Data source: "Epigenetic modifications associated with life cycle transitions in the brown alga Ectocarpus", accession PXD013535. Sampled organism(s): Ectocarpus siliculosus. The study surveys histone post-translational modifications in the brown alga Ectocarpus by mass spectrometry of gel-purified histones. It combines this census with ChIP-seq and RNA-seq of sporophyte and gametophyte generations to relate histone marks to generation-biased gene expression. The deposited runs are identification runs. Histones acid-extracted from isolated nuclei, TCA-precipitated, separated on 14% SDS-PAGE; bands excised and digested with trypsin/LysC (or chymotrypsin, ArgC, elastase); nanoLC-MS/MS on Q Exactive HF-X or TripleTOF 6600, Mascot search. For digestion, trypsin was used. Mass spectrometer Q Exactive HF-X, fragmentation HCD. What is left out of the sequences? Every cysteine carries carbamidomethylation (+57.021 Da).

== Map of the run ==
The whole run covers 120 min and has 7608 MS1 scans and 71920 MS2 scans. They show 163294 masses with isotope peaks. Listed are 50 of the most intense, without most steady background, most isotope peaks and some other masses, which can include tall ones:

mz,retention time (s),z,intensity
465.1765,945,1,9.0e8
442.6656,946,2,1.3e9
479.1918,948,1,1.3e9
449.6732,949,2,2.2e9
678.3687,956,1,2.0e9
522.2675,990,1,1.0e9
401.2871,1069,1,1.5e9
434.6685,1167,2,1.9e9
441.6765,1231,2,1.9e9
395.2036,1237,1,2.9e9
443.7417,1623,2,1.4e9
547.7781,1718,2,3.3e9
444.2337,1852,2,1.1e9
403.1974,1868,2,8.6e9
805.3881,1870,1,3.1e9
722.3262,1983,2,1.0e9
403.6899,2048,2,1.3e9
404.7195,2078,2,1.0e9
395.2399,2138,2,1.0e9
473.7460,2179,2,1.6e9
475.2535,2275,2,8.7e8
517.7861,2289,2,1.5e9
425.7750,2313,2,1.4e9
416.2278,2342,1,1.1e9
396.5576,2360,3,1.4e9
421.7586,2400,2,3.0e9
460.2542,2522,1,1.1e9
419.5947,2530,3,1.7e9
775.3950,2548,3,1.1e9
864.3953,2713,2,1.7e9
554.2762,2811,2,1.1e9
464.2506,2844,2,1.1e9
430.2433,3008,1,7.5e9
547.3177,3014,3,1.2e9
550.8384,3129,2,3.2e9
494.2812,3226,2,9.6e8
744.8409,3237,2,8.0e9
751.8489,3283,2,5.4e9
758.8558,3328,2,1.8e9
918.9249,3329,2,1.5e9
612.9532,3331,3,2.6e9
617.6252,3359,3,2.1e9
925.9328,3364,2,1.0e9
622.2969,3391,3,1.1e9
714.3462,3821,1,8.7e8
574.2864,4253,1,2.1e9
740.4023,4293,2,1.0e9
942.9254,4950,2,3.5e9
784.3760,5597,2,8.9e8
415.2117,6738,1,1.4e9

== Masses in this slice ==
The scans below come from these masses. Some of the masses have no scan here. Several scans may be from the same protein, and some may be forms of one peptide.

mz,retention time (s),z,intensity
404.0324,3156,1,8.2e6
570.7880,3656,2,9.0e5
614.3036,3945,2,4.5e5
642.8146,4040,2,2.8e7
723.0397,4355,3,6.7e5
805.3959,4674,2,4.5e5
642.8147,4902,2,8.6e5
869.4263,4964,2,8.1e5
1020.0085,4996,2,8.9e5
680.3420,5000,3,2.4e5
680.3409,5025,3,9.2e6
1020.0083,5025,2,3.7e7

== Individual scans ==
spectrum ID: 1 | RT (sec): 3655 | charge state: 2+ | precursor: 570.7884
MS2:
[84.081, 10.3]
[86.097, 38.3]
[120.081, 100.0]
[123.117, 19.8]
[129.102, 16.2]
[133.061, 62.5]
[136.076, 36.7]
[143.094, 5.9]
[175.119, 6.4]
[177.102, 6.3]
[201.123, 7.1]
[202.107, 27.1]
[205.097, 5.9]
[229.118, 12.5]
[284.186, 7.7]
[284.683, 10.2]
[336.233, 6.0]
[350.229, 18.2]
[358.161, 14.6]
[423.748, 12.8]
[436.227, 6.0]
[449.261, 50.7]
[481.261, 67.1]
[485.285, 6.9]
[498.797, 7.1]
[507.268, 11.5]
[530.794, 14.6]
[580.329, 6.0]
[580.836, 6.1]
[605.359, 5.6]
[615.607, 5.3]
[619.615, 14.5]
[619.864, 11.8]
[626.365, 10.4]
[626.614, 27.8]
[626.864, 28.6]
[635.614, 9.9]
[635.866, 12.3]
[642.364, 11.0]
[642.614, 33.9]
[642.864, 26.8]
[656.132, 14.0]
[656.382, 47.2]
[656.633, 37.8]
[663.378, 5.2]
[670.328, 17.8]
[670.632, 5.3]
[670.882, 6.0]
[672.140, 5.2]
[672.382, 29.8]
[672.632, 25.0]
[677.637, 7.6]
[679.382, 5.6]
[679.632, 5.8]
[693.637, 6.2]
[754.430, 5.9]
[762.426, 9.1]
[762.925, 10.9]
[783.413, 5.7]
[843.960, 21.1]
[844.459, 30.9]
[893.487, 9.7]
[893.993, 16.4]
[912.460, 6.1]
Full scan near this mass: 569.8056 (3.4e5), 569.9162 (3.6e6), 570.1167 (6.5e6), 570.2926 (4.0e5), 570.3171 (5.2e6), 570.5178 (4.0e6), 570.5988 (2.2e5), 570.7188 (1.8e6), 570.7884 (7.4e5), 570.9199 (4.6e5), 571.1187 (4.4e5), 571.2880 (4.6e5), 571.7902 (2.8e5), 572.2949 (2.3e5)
Peak identities: y1 at 175.119; y4 at 436.227; y5 at 507.268; y6 at 670.328; y7 at 783.413; y8 at 912.460; b2 at 229.118; b3 at 358.161; a2 at 201.123; imm L/I at 86.097; imm F at 120.081; imm Y at 136.076
Proposed peptide: IDELYAFGGR
Reliability: 0.90
Other candidates: none close
From: Alkaline phosphatase (Esi_0016_0048, D7FLI4)

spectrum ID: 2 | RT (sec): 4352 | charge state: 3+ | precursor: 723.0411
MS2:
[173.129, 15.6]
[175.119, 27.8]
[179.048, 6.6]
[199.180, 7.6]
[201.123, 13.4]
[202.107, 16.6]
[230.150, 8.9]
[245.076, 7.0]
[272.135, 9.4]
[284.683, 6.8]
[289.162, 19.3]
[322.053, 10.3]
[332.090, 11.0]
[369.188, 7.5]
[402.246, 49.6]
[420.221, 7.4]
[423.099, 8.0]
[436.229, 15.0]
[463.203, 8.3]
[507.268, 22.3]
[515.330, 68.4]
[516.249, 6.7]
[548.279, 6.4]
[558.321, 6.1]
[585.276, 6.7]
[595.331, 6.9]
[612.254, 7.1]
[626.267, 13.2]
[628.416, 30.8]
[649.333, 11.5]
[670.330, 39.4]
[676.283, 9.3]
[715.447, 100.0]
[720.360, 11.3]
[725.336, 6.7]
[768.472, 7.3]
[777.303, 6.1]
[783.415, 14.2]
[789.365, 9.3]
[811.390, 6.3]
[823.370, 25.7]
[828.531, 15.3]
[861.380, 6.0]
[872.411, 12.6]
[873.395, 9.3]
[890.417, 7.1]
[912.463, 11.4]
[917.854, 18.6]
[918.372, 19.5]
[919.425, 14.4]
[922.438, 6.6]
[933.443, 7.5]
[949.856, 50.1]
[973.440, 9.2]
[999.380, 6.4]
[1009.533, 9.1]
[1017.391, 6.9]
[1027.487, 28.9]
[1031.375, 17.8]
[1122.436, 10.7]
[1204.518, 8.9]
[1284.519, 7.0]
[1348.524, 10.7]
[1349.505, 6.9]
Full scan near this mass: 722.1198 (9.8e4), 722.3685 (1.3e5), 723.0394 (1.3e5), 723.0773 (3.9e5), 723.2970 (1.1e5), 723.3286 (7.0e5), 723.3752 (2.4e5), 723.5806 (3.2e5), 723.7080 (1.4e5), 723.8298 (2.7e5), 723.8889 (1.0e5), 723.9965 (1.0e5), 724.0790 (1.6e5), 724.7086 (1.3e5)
Compared with scan 1, this peptide measures about 1026.54 Da heavier. Recurring here: scan 1's y1, y4, y5, y6, y7 and y8.
Peak identities: y1 at 175.119; y3 at 289.162; y4 at 436.229; y5 at 507.268; y6 at 670.330; y7 at 783.415; y8 at 912.463; y9 at 1027.487; b6 at 558.321; y3-NH3 at 272.135; b11-H2O at 1009.533
Proposed peptide: KVTTAGPIDGSIDELYAFGGR
Reliability: 0.99
Other candidates: none close
From: Alkaline phosphatase (Esi_0016_0048, D7FLI4)

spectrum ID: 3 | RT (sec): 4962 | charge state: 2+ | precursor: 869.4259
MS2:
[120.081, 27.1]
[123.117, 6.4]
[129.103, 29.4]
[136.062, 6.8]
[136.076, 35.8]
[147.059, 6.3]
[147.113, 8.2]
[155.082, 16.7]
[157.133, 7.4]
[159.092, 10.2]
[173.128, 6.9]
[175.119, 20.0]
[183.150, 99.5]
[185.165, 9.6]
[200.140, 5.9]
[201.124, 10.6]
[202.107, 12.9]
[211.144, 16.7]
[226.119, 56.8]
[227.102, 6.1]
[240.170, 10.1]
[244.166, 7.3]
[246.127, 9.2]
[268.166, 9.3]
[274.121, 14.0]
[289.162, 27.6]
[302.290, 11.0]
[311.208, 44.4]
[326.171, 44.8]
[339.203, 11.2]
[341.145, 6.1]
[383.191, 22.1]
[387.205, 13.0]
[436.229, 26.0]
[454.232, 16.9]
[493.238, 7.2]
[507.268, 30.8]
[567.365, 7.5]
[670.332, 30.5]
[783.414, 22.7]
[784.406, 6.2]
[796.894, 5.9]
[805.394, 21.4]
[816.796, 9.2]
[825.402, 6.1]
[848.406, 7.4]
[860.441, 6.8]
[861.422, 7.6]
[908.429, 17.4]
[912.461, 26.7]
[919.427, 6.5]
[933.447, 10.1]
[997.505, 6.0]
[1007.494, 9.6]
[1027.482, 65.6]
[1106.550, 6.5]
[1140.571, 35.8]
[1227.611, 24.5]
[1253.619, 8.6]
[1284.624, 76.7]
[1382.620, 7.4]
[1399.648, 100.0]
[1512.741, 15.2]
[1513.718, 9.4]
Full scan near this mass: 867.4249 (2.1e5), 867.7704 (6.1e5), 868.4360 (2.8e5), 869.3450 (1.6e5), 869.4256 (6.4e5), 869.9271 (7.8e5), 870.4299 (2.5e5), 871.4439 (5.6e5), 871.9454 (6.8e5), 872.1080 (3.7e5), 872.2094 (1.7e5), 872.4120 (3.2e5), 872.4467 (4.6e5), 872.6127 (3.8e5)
Compared with scan 2, the neutral mass is about 429.26 Da lighter. The peaks in common include that scan's y1, y3, y4, y5, y6, y7, y8 and y9.
Peak identities: y1 at 175.119; y3 at 289.162; y4 at 436.229; y5 at 507.268; y6 at 670.332; y7 at 783.414; y8 at 912.461; y9 at 1027.482; y10 at 1140.571; y11 at 1227.611; y12 at 1284.624; y13 at 1399.648; y14 at 1512.741; y15++ at 805.394; b3 at 226.119; b4 at 339.203; b5 at 454.232; y13-NH3 at 1382.620; y15-NH3++ at 796.894; y16-NH3++ at 825.402; b6-H2O at 493.238; a4 at 311.208; internal-GP at 155.082; internal-SI-CO at 173.128; internal-PI-CO at 183.150; internal-SI at 201.124; internal-PI at 211.144; internal-GPI at 268.166; internal-PID at 326.171; internal-GPID at 383.191; imm F at 120.081; imm Y at 136.076
Proposed peptide: AGPIDGSIDELYAFGGR
Reliability: 0.99
Other candidates: none close
From: Alkaline phosphatase (Esi_0016_0048, D7FLI4)

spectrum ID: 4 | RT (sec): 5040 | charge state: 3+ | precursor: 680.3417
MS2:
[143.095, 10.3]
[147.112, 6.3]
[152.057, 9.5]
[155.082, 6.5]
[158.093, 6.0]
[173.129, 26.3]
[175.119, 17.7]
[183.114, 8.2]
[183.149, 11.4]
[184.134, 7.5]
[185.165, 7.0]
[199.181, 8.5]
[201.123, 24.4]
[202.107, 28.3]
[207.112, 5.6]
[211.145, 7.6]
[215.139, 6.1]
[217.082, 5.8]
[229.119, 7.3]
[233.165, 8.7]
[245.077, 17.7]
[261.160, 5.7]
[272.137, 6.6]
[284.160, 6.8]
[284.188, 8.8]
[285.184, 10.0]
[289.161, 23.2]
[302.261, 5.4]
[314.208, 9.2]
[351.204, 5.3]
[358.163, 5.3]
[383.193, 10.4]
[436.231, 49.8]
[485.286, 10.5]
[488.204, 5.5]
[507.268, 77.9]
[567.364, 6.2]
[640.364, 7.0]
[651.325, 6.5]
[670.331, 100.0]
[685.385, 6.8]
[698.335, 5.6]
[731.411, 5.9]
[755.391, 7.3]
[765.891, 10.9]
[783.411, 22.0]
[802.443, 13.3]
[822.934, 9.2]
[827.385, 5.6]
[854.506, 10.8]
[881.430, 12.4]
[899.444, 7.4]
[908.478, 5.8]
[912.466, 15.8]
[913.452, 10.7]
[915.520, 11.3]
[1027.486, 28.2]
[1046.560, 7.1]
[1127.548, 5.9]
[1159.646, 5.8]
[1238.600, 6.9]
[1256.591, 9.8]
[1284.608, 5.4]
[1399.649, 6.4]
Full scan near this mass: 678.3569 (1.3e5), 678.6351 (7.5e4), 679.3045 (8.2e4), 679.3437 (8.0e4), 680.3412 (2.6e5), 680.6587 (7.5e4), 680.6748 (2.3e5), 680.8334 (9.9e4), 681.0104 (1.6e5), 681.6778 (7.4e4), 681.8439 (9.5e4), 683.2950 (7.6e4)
Relative to scan 2, the neutral mass is about 128.10 Da lighter. Recurring here: that scan's y1, y3, y4, y5, y6, y7, y8 and y9.
Peak identities: y1 at 175.119; y3 at 289.161; y4 at 436.231; y5 at 507.268; y6 at 670.331; y7 at 783.411; y8 at 912.466; y9 at 1027.486; y12 at 1284.608; y13 at 1399.649; b2 at 201.123; b7 at 640.364; b8 at 755.391; b10 at 899.444; b12 at 1127.548; b13 at 1256.591; y1-NH3 at 158.093; y3-NH3 at 272.137; b2-H2O at 183.114; b3-H2O at 284.160; b10-H2O at 881.430; b13-H2O at 1238.600; a2 at 173.129; internal-GP at 155.082; internal-PI-CO at 183.149; internal-PI at 211.145; internal-DE-CO at 217.082; internal-ID at 229.119; internal-DE at 245.077; internal-IDE at 358.163; internal-GPID at 383.193
Proposed peptide: VTTAGPIDGSIDELYAFGGR
Reliability: 0.99
Other candidates: none close
From: Alkaline phosphatase (Esi_0016_0048, D7FLI4)

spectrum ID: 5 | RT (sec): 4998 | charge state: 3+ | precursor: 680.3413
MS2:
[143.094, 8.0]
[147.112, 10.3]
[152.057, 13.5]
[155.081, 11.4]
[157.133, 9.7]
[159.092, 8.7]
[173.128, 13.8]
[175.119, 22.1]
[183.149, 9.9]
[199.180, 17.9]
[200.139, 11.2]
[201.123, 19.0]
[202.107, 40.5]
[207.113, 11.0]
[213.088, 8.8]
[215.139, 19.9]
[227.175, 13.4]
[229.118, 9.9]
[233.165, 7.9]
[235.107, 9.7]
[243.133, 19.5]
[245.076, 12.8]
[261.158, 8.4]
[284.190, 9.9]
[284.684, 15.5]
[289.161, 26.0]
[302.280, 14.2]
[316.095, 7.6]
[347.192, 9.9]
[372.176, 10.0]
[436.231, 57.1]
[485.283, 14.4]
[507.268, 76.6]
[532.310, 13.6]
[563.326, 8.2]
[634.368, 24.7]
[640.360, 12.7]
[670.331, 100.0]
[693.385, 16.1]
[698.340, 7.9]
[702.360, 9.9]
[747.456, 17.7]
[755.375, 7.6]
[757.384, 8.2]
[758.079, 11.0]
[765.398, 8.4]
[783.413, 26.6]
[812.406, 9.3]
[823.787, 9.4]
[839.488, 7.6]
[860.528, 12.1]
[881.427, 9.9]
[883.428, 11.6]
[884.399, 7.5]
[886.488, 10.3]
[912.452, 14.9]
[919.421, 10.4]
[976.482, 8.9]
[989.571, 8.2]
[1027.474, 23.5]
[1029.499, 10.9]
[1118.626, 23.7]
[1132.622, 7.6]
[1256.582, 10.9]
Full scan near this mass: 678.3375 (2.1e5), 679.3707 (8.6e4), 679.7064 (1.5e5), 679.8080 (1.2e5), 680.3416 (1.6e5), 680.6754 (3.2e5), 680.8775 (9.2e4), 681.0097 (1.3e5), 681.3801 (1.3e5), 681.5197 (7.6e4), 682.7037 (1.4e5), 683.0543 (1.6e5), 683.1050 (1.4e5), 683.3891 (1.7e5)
The same precursor as scan 4. Shared peaks include that scan's y1, y3, y4, y5, y6, y7, y8 and y9.
Peak identities: y1 at 175.119; y3 at 289.161; y4 at 436.231; y5 at 507.268; y6 at 670.331; y7 at 783.413; y8 at 912.452; y9 at 1027.474; b2 at 201.123; b7 at 640.360; b9 at 812.406; b13 at 1256.582; b10-H2O at 881.427; a2 at 173.128; internal-GP at 155.081; internal-YA-CO at 207.113; internal-EL-CO at 215.139; internal-ID at 229.118; internal-YA at 235.107; internal-EL at 243.133; internal-DE at 245.076
Proposed peptide: VTTAGPIDGSIDELYAFGGR
Reliability: 0.99
Other candidates: none close
From: Alkaline phosphatase (Esi_0016_0048, D7FLI4)

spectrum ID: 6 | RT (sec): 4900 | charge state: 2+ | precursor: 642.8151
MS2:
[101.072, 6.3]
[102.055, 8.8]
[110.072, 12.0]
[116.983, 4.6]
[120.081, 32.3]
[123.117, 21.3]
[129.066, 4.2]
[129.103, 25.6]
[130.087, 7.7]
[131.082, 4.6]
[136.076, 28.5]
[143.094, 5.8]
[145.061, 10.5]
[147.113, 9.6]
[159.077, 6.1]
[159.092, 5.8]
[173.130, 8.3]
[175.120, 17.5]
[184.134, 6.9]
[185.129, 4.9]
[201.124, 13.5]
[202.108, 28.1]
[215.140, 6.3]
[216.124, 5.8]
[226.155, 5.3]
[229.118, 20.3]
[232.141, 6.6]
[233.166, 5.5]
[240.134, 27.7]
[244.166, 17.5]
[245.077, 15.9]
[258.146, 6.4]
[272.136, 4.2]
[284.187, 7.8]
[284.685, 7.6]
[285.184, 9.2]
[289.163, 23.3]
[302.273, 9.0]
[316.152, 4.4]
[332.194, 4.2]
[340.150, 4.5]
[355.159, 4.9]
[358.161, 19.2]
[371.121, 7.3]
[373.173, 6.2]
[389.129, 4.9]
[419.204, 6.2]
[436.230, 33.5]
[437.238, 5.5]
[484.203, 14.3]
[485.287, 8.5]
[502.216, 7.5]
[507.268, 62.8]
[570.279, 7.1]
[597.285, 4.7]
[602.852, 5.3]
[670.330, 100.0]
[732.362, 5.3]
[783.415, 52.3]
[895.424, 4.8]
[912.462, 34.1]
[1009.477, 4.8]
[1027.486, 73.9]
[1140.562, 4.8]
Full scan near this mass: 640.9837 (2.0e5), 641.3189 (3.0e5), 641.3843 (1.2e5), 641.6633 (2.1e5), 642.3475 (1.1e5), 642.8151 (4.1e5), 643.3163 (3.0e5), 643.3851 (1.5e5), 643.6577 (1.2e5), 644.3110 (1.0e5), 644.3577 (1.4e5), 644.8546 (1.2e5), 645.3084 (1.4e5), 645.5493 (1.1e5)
Compared with scan 1, the neutral mass is about 144.05 Da heavier. Recurring here: scan 1's y1, y4, y5, y6, y7 and y8. Moved by the same mass: scan 1's b2 to 373.173 (b4 here), b3 to 502.216 (b5 here).
Peak identities: y1 at 175.120; y2 at 232.141; y3 at 289.163; y4 at 436.230; y5 at 507.268; y6 at 670.330; y7 at 783.415; y8 at 912.462; y9 at 1027.486; y10 at 1140.562; b2 at 145.061; b3 at 258.146; b4 at 373.173; b5 at 502.216; y3-NH3 at 272.136; y4-NH3 at 419.204; y8-NH3 at 895.424; y9-H2O at 1009.477; b3-H2O at 240.134; b4-H2O at 355.159; b5-H2O at 484.203; b6-H2O at 597.285; internal-SI-CO at 173.130; internal-SI at 201.124; internal-ID at 229.118; internal-DE at 245.077; internal-SID at 316.152; internal-IDE-H2O at 340.150; internal-IDE at 358.161; imm E at 102.055; imm F at 120.081; imm Y at 136.076
Proposed peptide: GSIDELYAFGGR
Reliability: 0.99
Other candidates: none close
From: Alkaline phosphatase (Esi_0016_0048, D7FLI4)

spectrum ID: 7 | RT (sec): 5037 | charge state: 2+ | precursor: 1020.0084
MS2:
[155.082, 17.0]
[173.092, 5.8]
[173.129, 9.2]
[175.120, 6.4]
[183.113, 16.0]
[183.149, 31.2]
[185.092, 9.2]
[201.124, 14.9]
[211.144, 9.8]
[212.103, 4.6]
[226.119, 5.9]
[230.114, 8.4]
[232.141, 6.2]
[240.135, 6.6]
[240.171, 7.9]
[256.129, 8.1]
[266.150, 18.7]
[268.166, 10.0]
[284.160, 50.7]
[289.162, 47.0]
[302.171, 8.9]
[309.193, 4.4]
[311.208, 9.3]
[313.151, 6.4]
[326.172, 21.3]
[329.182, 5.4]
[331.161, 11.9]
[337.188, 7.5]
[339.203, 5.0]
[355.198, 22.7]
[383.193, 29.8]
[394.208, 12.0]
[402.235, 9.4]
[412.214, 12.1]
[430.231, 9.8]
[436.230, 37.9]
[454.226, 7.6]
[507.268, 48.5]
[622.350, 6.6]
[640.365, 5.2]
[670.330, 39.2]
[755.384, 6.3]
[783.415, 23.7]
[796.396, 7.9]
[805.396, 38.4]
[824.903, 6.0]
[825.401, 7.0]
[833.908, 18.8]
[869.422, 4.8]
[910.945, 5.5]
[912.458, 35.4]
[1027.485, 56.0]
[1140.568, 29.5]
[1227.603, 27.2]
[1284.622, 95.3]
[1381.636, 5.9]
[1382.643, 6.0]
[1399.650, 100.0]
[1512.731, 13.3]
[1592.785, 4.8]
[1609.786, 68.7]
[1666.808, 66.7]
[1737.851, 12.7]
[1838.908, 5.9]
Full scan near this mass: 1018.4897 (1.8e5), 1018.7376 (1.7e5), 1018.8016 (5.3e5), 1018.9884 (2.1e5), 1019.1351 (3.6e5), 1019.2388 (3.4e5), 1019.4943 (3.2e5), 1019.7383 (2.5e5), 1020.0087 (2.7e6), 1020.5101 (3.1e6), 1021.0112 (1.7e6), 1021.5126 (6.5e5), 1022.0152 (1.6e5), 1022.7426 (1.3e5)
The same neutral mass as scan 5, in a different charge state. Shared peaks include that scan's y1, y3, y4, y5, y6, y7, y8 and y9.
Peak identities: y1 at 175.120; y2 at 232.141; y3 at 289.162; y4 at 436.230; y5 at 507.268; y6 at 670.330; y7 at 783.415; y8 at 912.458; y9 at 1027.485; y10 at 1140.568; y11 at 1227.603; y12 at 1284.622; y13 at 1399.650; y14 at 1512.731; y15 at 1609.786; y15++ at 805.396; y16 at 1666.808; y16++ at 833.908; y17 at 1737.851; y17++ at 869.422; y18 at 1838.908; b2 at 201.124; b3 at 302.171; b5 at 430.231; b7 at 640.365; y13-H2O at 1381.636; y15-H2O++ at 796.396; y16-H2O++ at 824.903; y16-NH3++ at 825.401; y18-H2O++ at 910.945; b2-H2O at 183.113; b3-H2O at 284.160; b4-H2O at 355.198; a2 at 173.129; a5 at 402.235; internal-GP at 155.082; internal-TA at 173.092; internal-PI-CO at 183.149; internal-PI at 211.144; internal-TAG-H2O at 212.103; internal-AGP at 226.119; internal-TAG at 230.114; internal-GPI at 268.166; internal-PID at 326.172; internal-TTAG at 331.161; internal-AGPI at 339.203; internal-GPID at 383.193; y13-H2O iso1 at 1382.643
Proposed peptide: VTTAGPIDGSIDELYAFGGR
Reliability: 0.99
Other candidates: none close
From: Alkaline phosphatase (Esi_0016_0048, D7FLI4)

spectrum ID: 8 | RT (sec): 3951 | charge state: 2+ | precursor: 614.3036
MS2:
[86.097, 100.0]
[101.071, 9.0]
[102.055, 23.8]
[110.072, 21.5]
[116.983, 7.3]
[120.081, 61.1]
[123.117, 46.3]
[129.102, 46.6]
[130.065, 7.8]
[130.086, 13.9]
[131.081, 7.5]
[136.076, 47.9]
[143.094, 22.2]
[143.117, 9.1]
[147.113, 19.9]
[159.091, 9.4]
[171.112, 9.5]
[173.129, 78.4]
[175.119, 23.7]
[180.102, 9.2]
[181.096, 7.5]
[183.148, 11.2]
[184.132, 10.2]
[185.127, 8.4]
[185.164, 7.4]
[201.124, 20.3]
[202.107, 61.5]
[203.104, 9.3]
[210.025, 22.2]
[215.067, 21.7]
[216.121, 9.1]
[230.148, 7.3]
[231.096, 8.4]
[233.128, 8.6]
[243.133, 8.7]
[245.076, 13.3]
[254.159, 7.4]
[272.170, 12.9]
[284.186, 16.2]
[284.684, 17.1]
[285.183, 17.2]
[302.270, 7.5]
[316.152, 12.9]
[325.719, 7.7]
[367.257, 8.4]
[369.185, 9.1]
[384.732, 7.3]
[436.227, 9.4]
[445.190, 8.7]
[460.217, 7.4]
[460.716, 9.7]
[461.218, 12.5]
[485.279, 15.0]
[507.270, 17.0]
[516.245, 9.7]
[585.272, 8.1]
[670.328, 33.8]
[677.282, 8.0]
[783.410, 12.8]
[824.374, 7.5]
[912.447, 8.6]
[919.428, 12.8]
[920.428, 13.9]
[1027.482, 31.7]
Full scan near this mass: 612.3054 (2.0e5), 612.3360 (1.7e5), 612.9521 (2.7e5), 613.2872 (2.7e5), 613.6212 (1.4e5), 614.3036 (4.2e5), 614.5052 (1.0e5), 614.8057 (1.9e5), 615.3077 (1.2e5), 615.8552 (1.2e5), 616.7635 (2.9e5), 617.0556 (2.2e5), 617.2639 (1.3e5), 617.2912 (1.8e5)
Against scan 6, this peptide measures about 57.02 Da lighter. Shared peaks include that scan's y1, y4, y5, y6, y7, y8 and y9. Moved by the same mass: that scan's b3 to 201.124 (b2 here), b4 to 316.152 (b3 here), b5 to 445.190 (b4 here).
Peak identities: y1 at 175.119; y4 at 436.227; y5 at 507.270; y6 at 670.328; y7 at 783.410; y8 at 912.447; y9 at 1027.482; b2 at 201.124; b3 at 316.152; b4 at 445.190; a2 at 173.129; internal-EL at 243.133; internal-DE at 245.076; imm L/I at 86.097; imm E at 102.055; imm F at 120.081; imm Y at 136.076
Proposed peptide: SIDELYAFGGR
Reliability: 0.99
Other candidates: none close
From: Alkaline phosphatase (Esi_0016_0048, D7FLI4)

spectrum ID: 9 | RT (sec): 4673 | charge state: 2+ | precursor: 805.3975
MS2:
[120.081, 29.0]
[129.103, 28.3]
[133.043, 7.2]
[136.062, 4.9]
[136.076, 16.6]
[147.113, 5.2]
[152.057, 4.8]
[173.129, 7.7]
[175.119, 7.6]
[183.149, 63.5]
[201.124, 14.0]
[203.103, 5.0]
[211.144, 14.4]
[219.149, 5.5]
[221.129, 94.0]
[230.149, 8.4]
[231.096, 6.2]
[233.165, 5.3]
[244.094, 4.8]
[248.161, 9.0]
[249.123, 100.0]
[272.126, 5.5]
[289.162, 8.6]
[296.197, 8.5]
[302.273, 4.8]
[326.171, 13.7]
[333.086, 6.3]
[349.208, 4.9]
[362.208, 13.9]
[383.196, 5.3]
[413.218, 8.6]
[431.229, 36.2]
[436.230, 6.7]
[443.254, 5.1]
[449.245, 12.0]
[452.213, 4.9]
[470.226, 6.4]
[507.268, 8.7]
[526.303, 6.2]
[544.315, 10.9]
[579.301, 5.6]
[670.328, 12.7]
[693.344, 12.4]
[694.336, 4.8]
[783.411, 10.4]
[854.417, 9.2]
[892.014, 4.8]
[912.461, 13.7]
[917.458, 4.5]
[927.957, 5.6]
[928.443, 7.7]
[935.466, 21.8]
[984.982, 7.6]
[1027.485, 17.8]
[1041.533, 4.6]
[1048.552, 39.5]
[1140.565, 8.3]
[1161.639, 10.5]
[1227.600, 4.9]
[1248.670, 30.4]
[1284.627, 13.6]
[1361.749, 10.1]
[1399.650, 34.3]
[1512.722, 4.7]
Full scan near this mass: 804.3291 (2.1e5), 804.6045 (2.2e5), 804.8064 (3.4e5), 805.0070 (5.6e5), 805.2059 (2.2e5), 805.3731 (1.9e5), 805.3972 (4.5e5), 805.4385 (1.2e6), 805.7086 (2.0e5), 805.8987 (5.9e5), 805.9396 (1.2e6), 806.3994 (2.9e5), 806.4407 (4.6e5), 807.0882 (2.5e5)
Relative to scan 3, the neutral mass is about 128.06 Da lighter. Recurring here: scan 3's y7, y8, y9, y10, y11, y12, y13 and y14. Moved by the same mass: scan 3's b4 to 211.144 (b2 here), b5 to 326.171 (b3 here).
Peak identities: y1 at 175.119; y3 at 289.162; y4 at 436.230; y5 at 507.268; y6 at 670.328; y7 at 783.411; y8 at 912.461; y9 at 1027.485; y10 at 1140.565; y11 at 1227.600; y12 at 1284.627; y13 at 1399.650; y14 at 1512.722; b2 at 211.144; b3 at 326.171; b4 at 383.196; b5 at 470.226; b5-H2O at 452.213; a2 at 183.149; imm F at 120.081; imm Y at 136.076
Proposed peptide: PIDGSIDELYAFGGR
Reliability: 0.99
Other candidates: none close
From: Alkaline phosphatase (Esi_0016_0048, D7FLI4)

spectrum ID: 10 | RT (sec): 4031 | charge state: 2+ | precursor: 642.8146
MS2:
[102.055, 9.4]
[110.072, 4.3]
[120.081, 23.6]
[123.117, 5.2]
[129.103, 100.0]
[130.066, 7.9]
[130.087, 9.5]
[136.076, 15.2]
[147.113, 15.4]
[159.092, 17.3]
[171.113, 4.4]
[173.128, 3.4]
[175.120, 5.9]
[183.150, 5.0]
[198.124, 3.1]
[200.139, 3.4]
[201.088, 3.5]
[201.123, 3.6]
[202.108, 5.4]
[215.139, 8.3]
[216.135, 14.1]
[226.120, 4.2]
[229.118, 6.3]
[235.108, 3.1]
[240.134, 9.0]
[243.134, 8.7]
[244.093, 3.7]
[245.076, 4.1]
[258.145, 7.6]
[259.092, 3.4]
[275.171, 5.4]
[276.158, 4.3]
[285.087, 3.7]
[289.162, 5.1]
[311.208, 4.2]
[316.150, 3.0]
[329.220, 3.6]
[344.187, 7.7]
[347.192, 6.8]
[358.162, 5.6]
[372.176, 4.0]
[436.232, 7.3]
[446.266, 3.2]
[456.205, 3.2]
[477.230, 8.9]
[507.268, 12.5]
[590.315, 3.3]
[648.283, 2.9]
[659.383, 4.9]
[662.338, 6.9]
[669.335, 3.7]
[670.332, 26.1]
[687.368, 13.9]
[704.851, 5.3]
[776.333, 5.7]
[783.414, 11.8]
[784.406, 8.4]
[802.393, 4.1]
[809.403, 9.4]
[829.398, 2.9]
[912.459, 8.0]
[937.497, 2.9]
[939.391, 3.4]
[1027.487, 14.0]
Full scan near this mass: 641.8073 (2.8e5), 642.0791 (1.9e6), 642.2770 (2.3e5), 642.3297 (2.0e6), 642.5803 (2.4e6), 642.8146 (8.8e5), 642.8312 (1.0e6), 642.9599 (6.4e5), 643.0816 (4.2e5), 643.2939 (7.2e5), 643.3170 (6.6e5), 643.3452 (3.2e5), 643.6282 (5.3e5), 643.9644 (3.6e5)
The same precursor as scan 6, but 14 min earlier. The peaks in common include that scan's y1, y3, y4, y5, y6, y7, y8 and y9.
Peak identities: y1 at 175.120; y3 at 289.162; y4 at 436.232; y5 at 507.268; y6 at 670.332; y7 at 783.414; y8 at 912.459; y9 at 1027.487; b3 at 258.145; b3-H2O at 240.134; internal-SID at 316.150; internal-IDE at 358.162; imm E at 102.055; imm F at 120.081; imm Y at 136.076
Proposed peptide: GSIDELYAFGGR
Reliability: 0.99
Other candidates: none close
From: Alkaline phosphatase (Esi_0016_0048, D7FLI4)

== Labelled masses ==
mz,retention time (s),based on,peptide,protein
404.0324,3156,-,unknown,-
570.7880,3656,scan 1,IDELYAFGGR,Alkaline phosphatase (D7FLI4)
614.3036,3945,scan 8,SIDELYAFGGR,Alkaline phosphatase (D7FLI4)
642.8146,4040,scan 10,GSIDELYAFGGR,Alkaline phosphatase (D7FLI4)
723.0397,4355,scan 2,KVTTAGPIDGSIDELYAFGGR,Alkaline phosphatase (D7FLI4)
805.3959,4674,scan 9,PIDGSIDELYAFGGR,Alkaline phosphatase (D7FLI4)
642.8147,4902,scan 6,GSIDELYAFGGR,Alkaline phosphatase (D7FLI4)
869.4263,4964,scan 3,AGPIDGSIDELYAFGGR,Alkaline phosphatase (D7FLI4)
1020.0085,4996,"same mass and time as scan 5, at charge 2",VTTAGPIDGSIDELYAFGGR,Alkaline phosphatase (D7FLI4)
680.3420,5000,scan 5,VTTAGPIDGSIDELYAFGGR,Alkaline phosphatase (D7FLI4)
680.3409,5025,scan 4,VTTAGPIDGSIDELYAFGGR,Alkaline phosphatase (D7FLI4)
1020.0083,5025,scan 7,VTTAGPIDGSIDELYAFGGR,Alkaline phosphatase (D7FLI4)

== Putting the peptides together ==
- Scans 1, 2, 3, 4, 5, 6, 7, 8, 9 and 10: 7 peptides of Alkaline phosphatase (Esi_0016_0048, D7FLI4). These scans cover residues 341-361 of its 503 residues.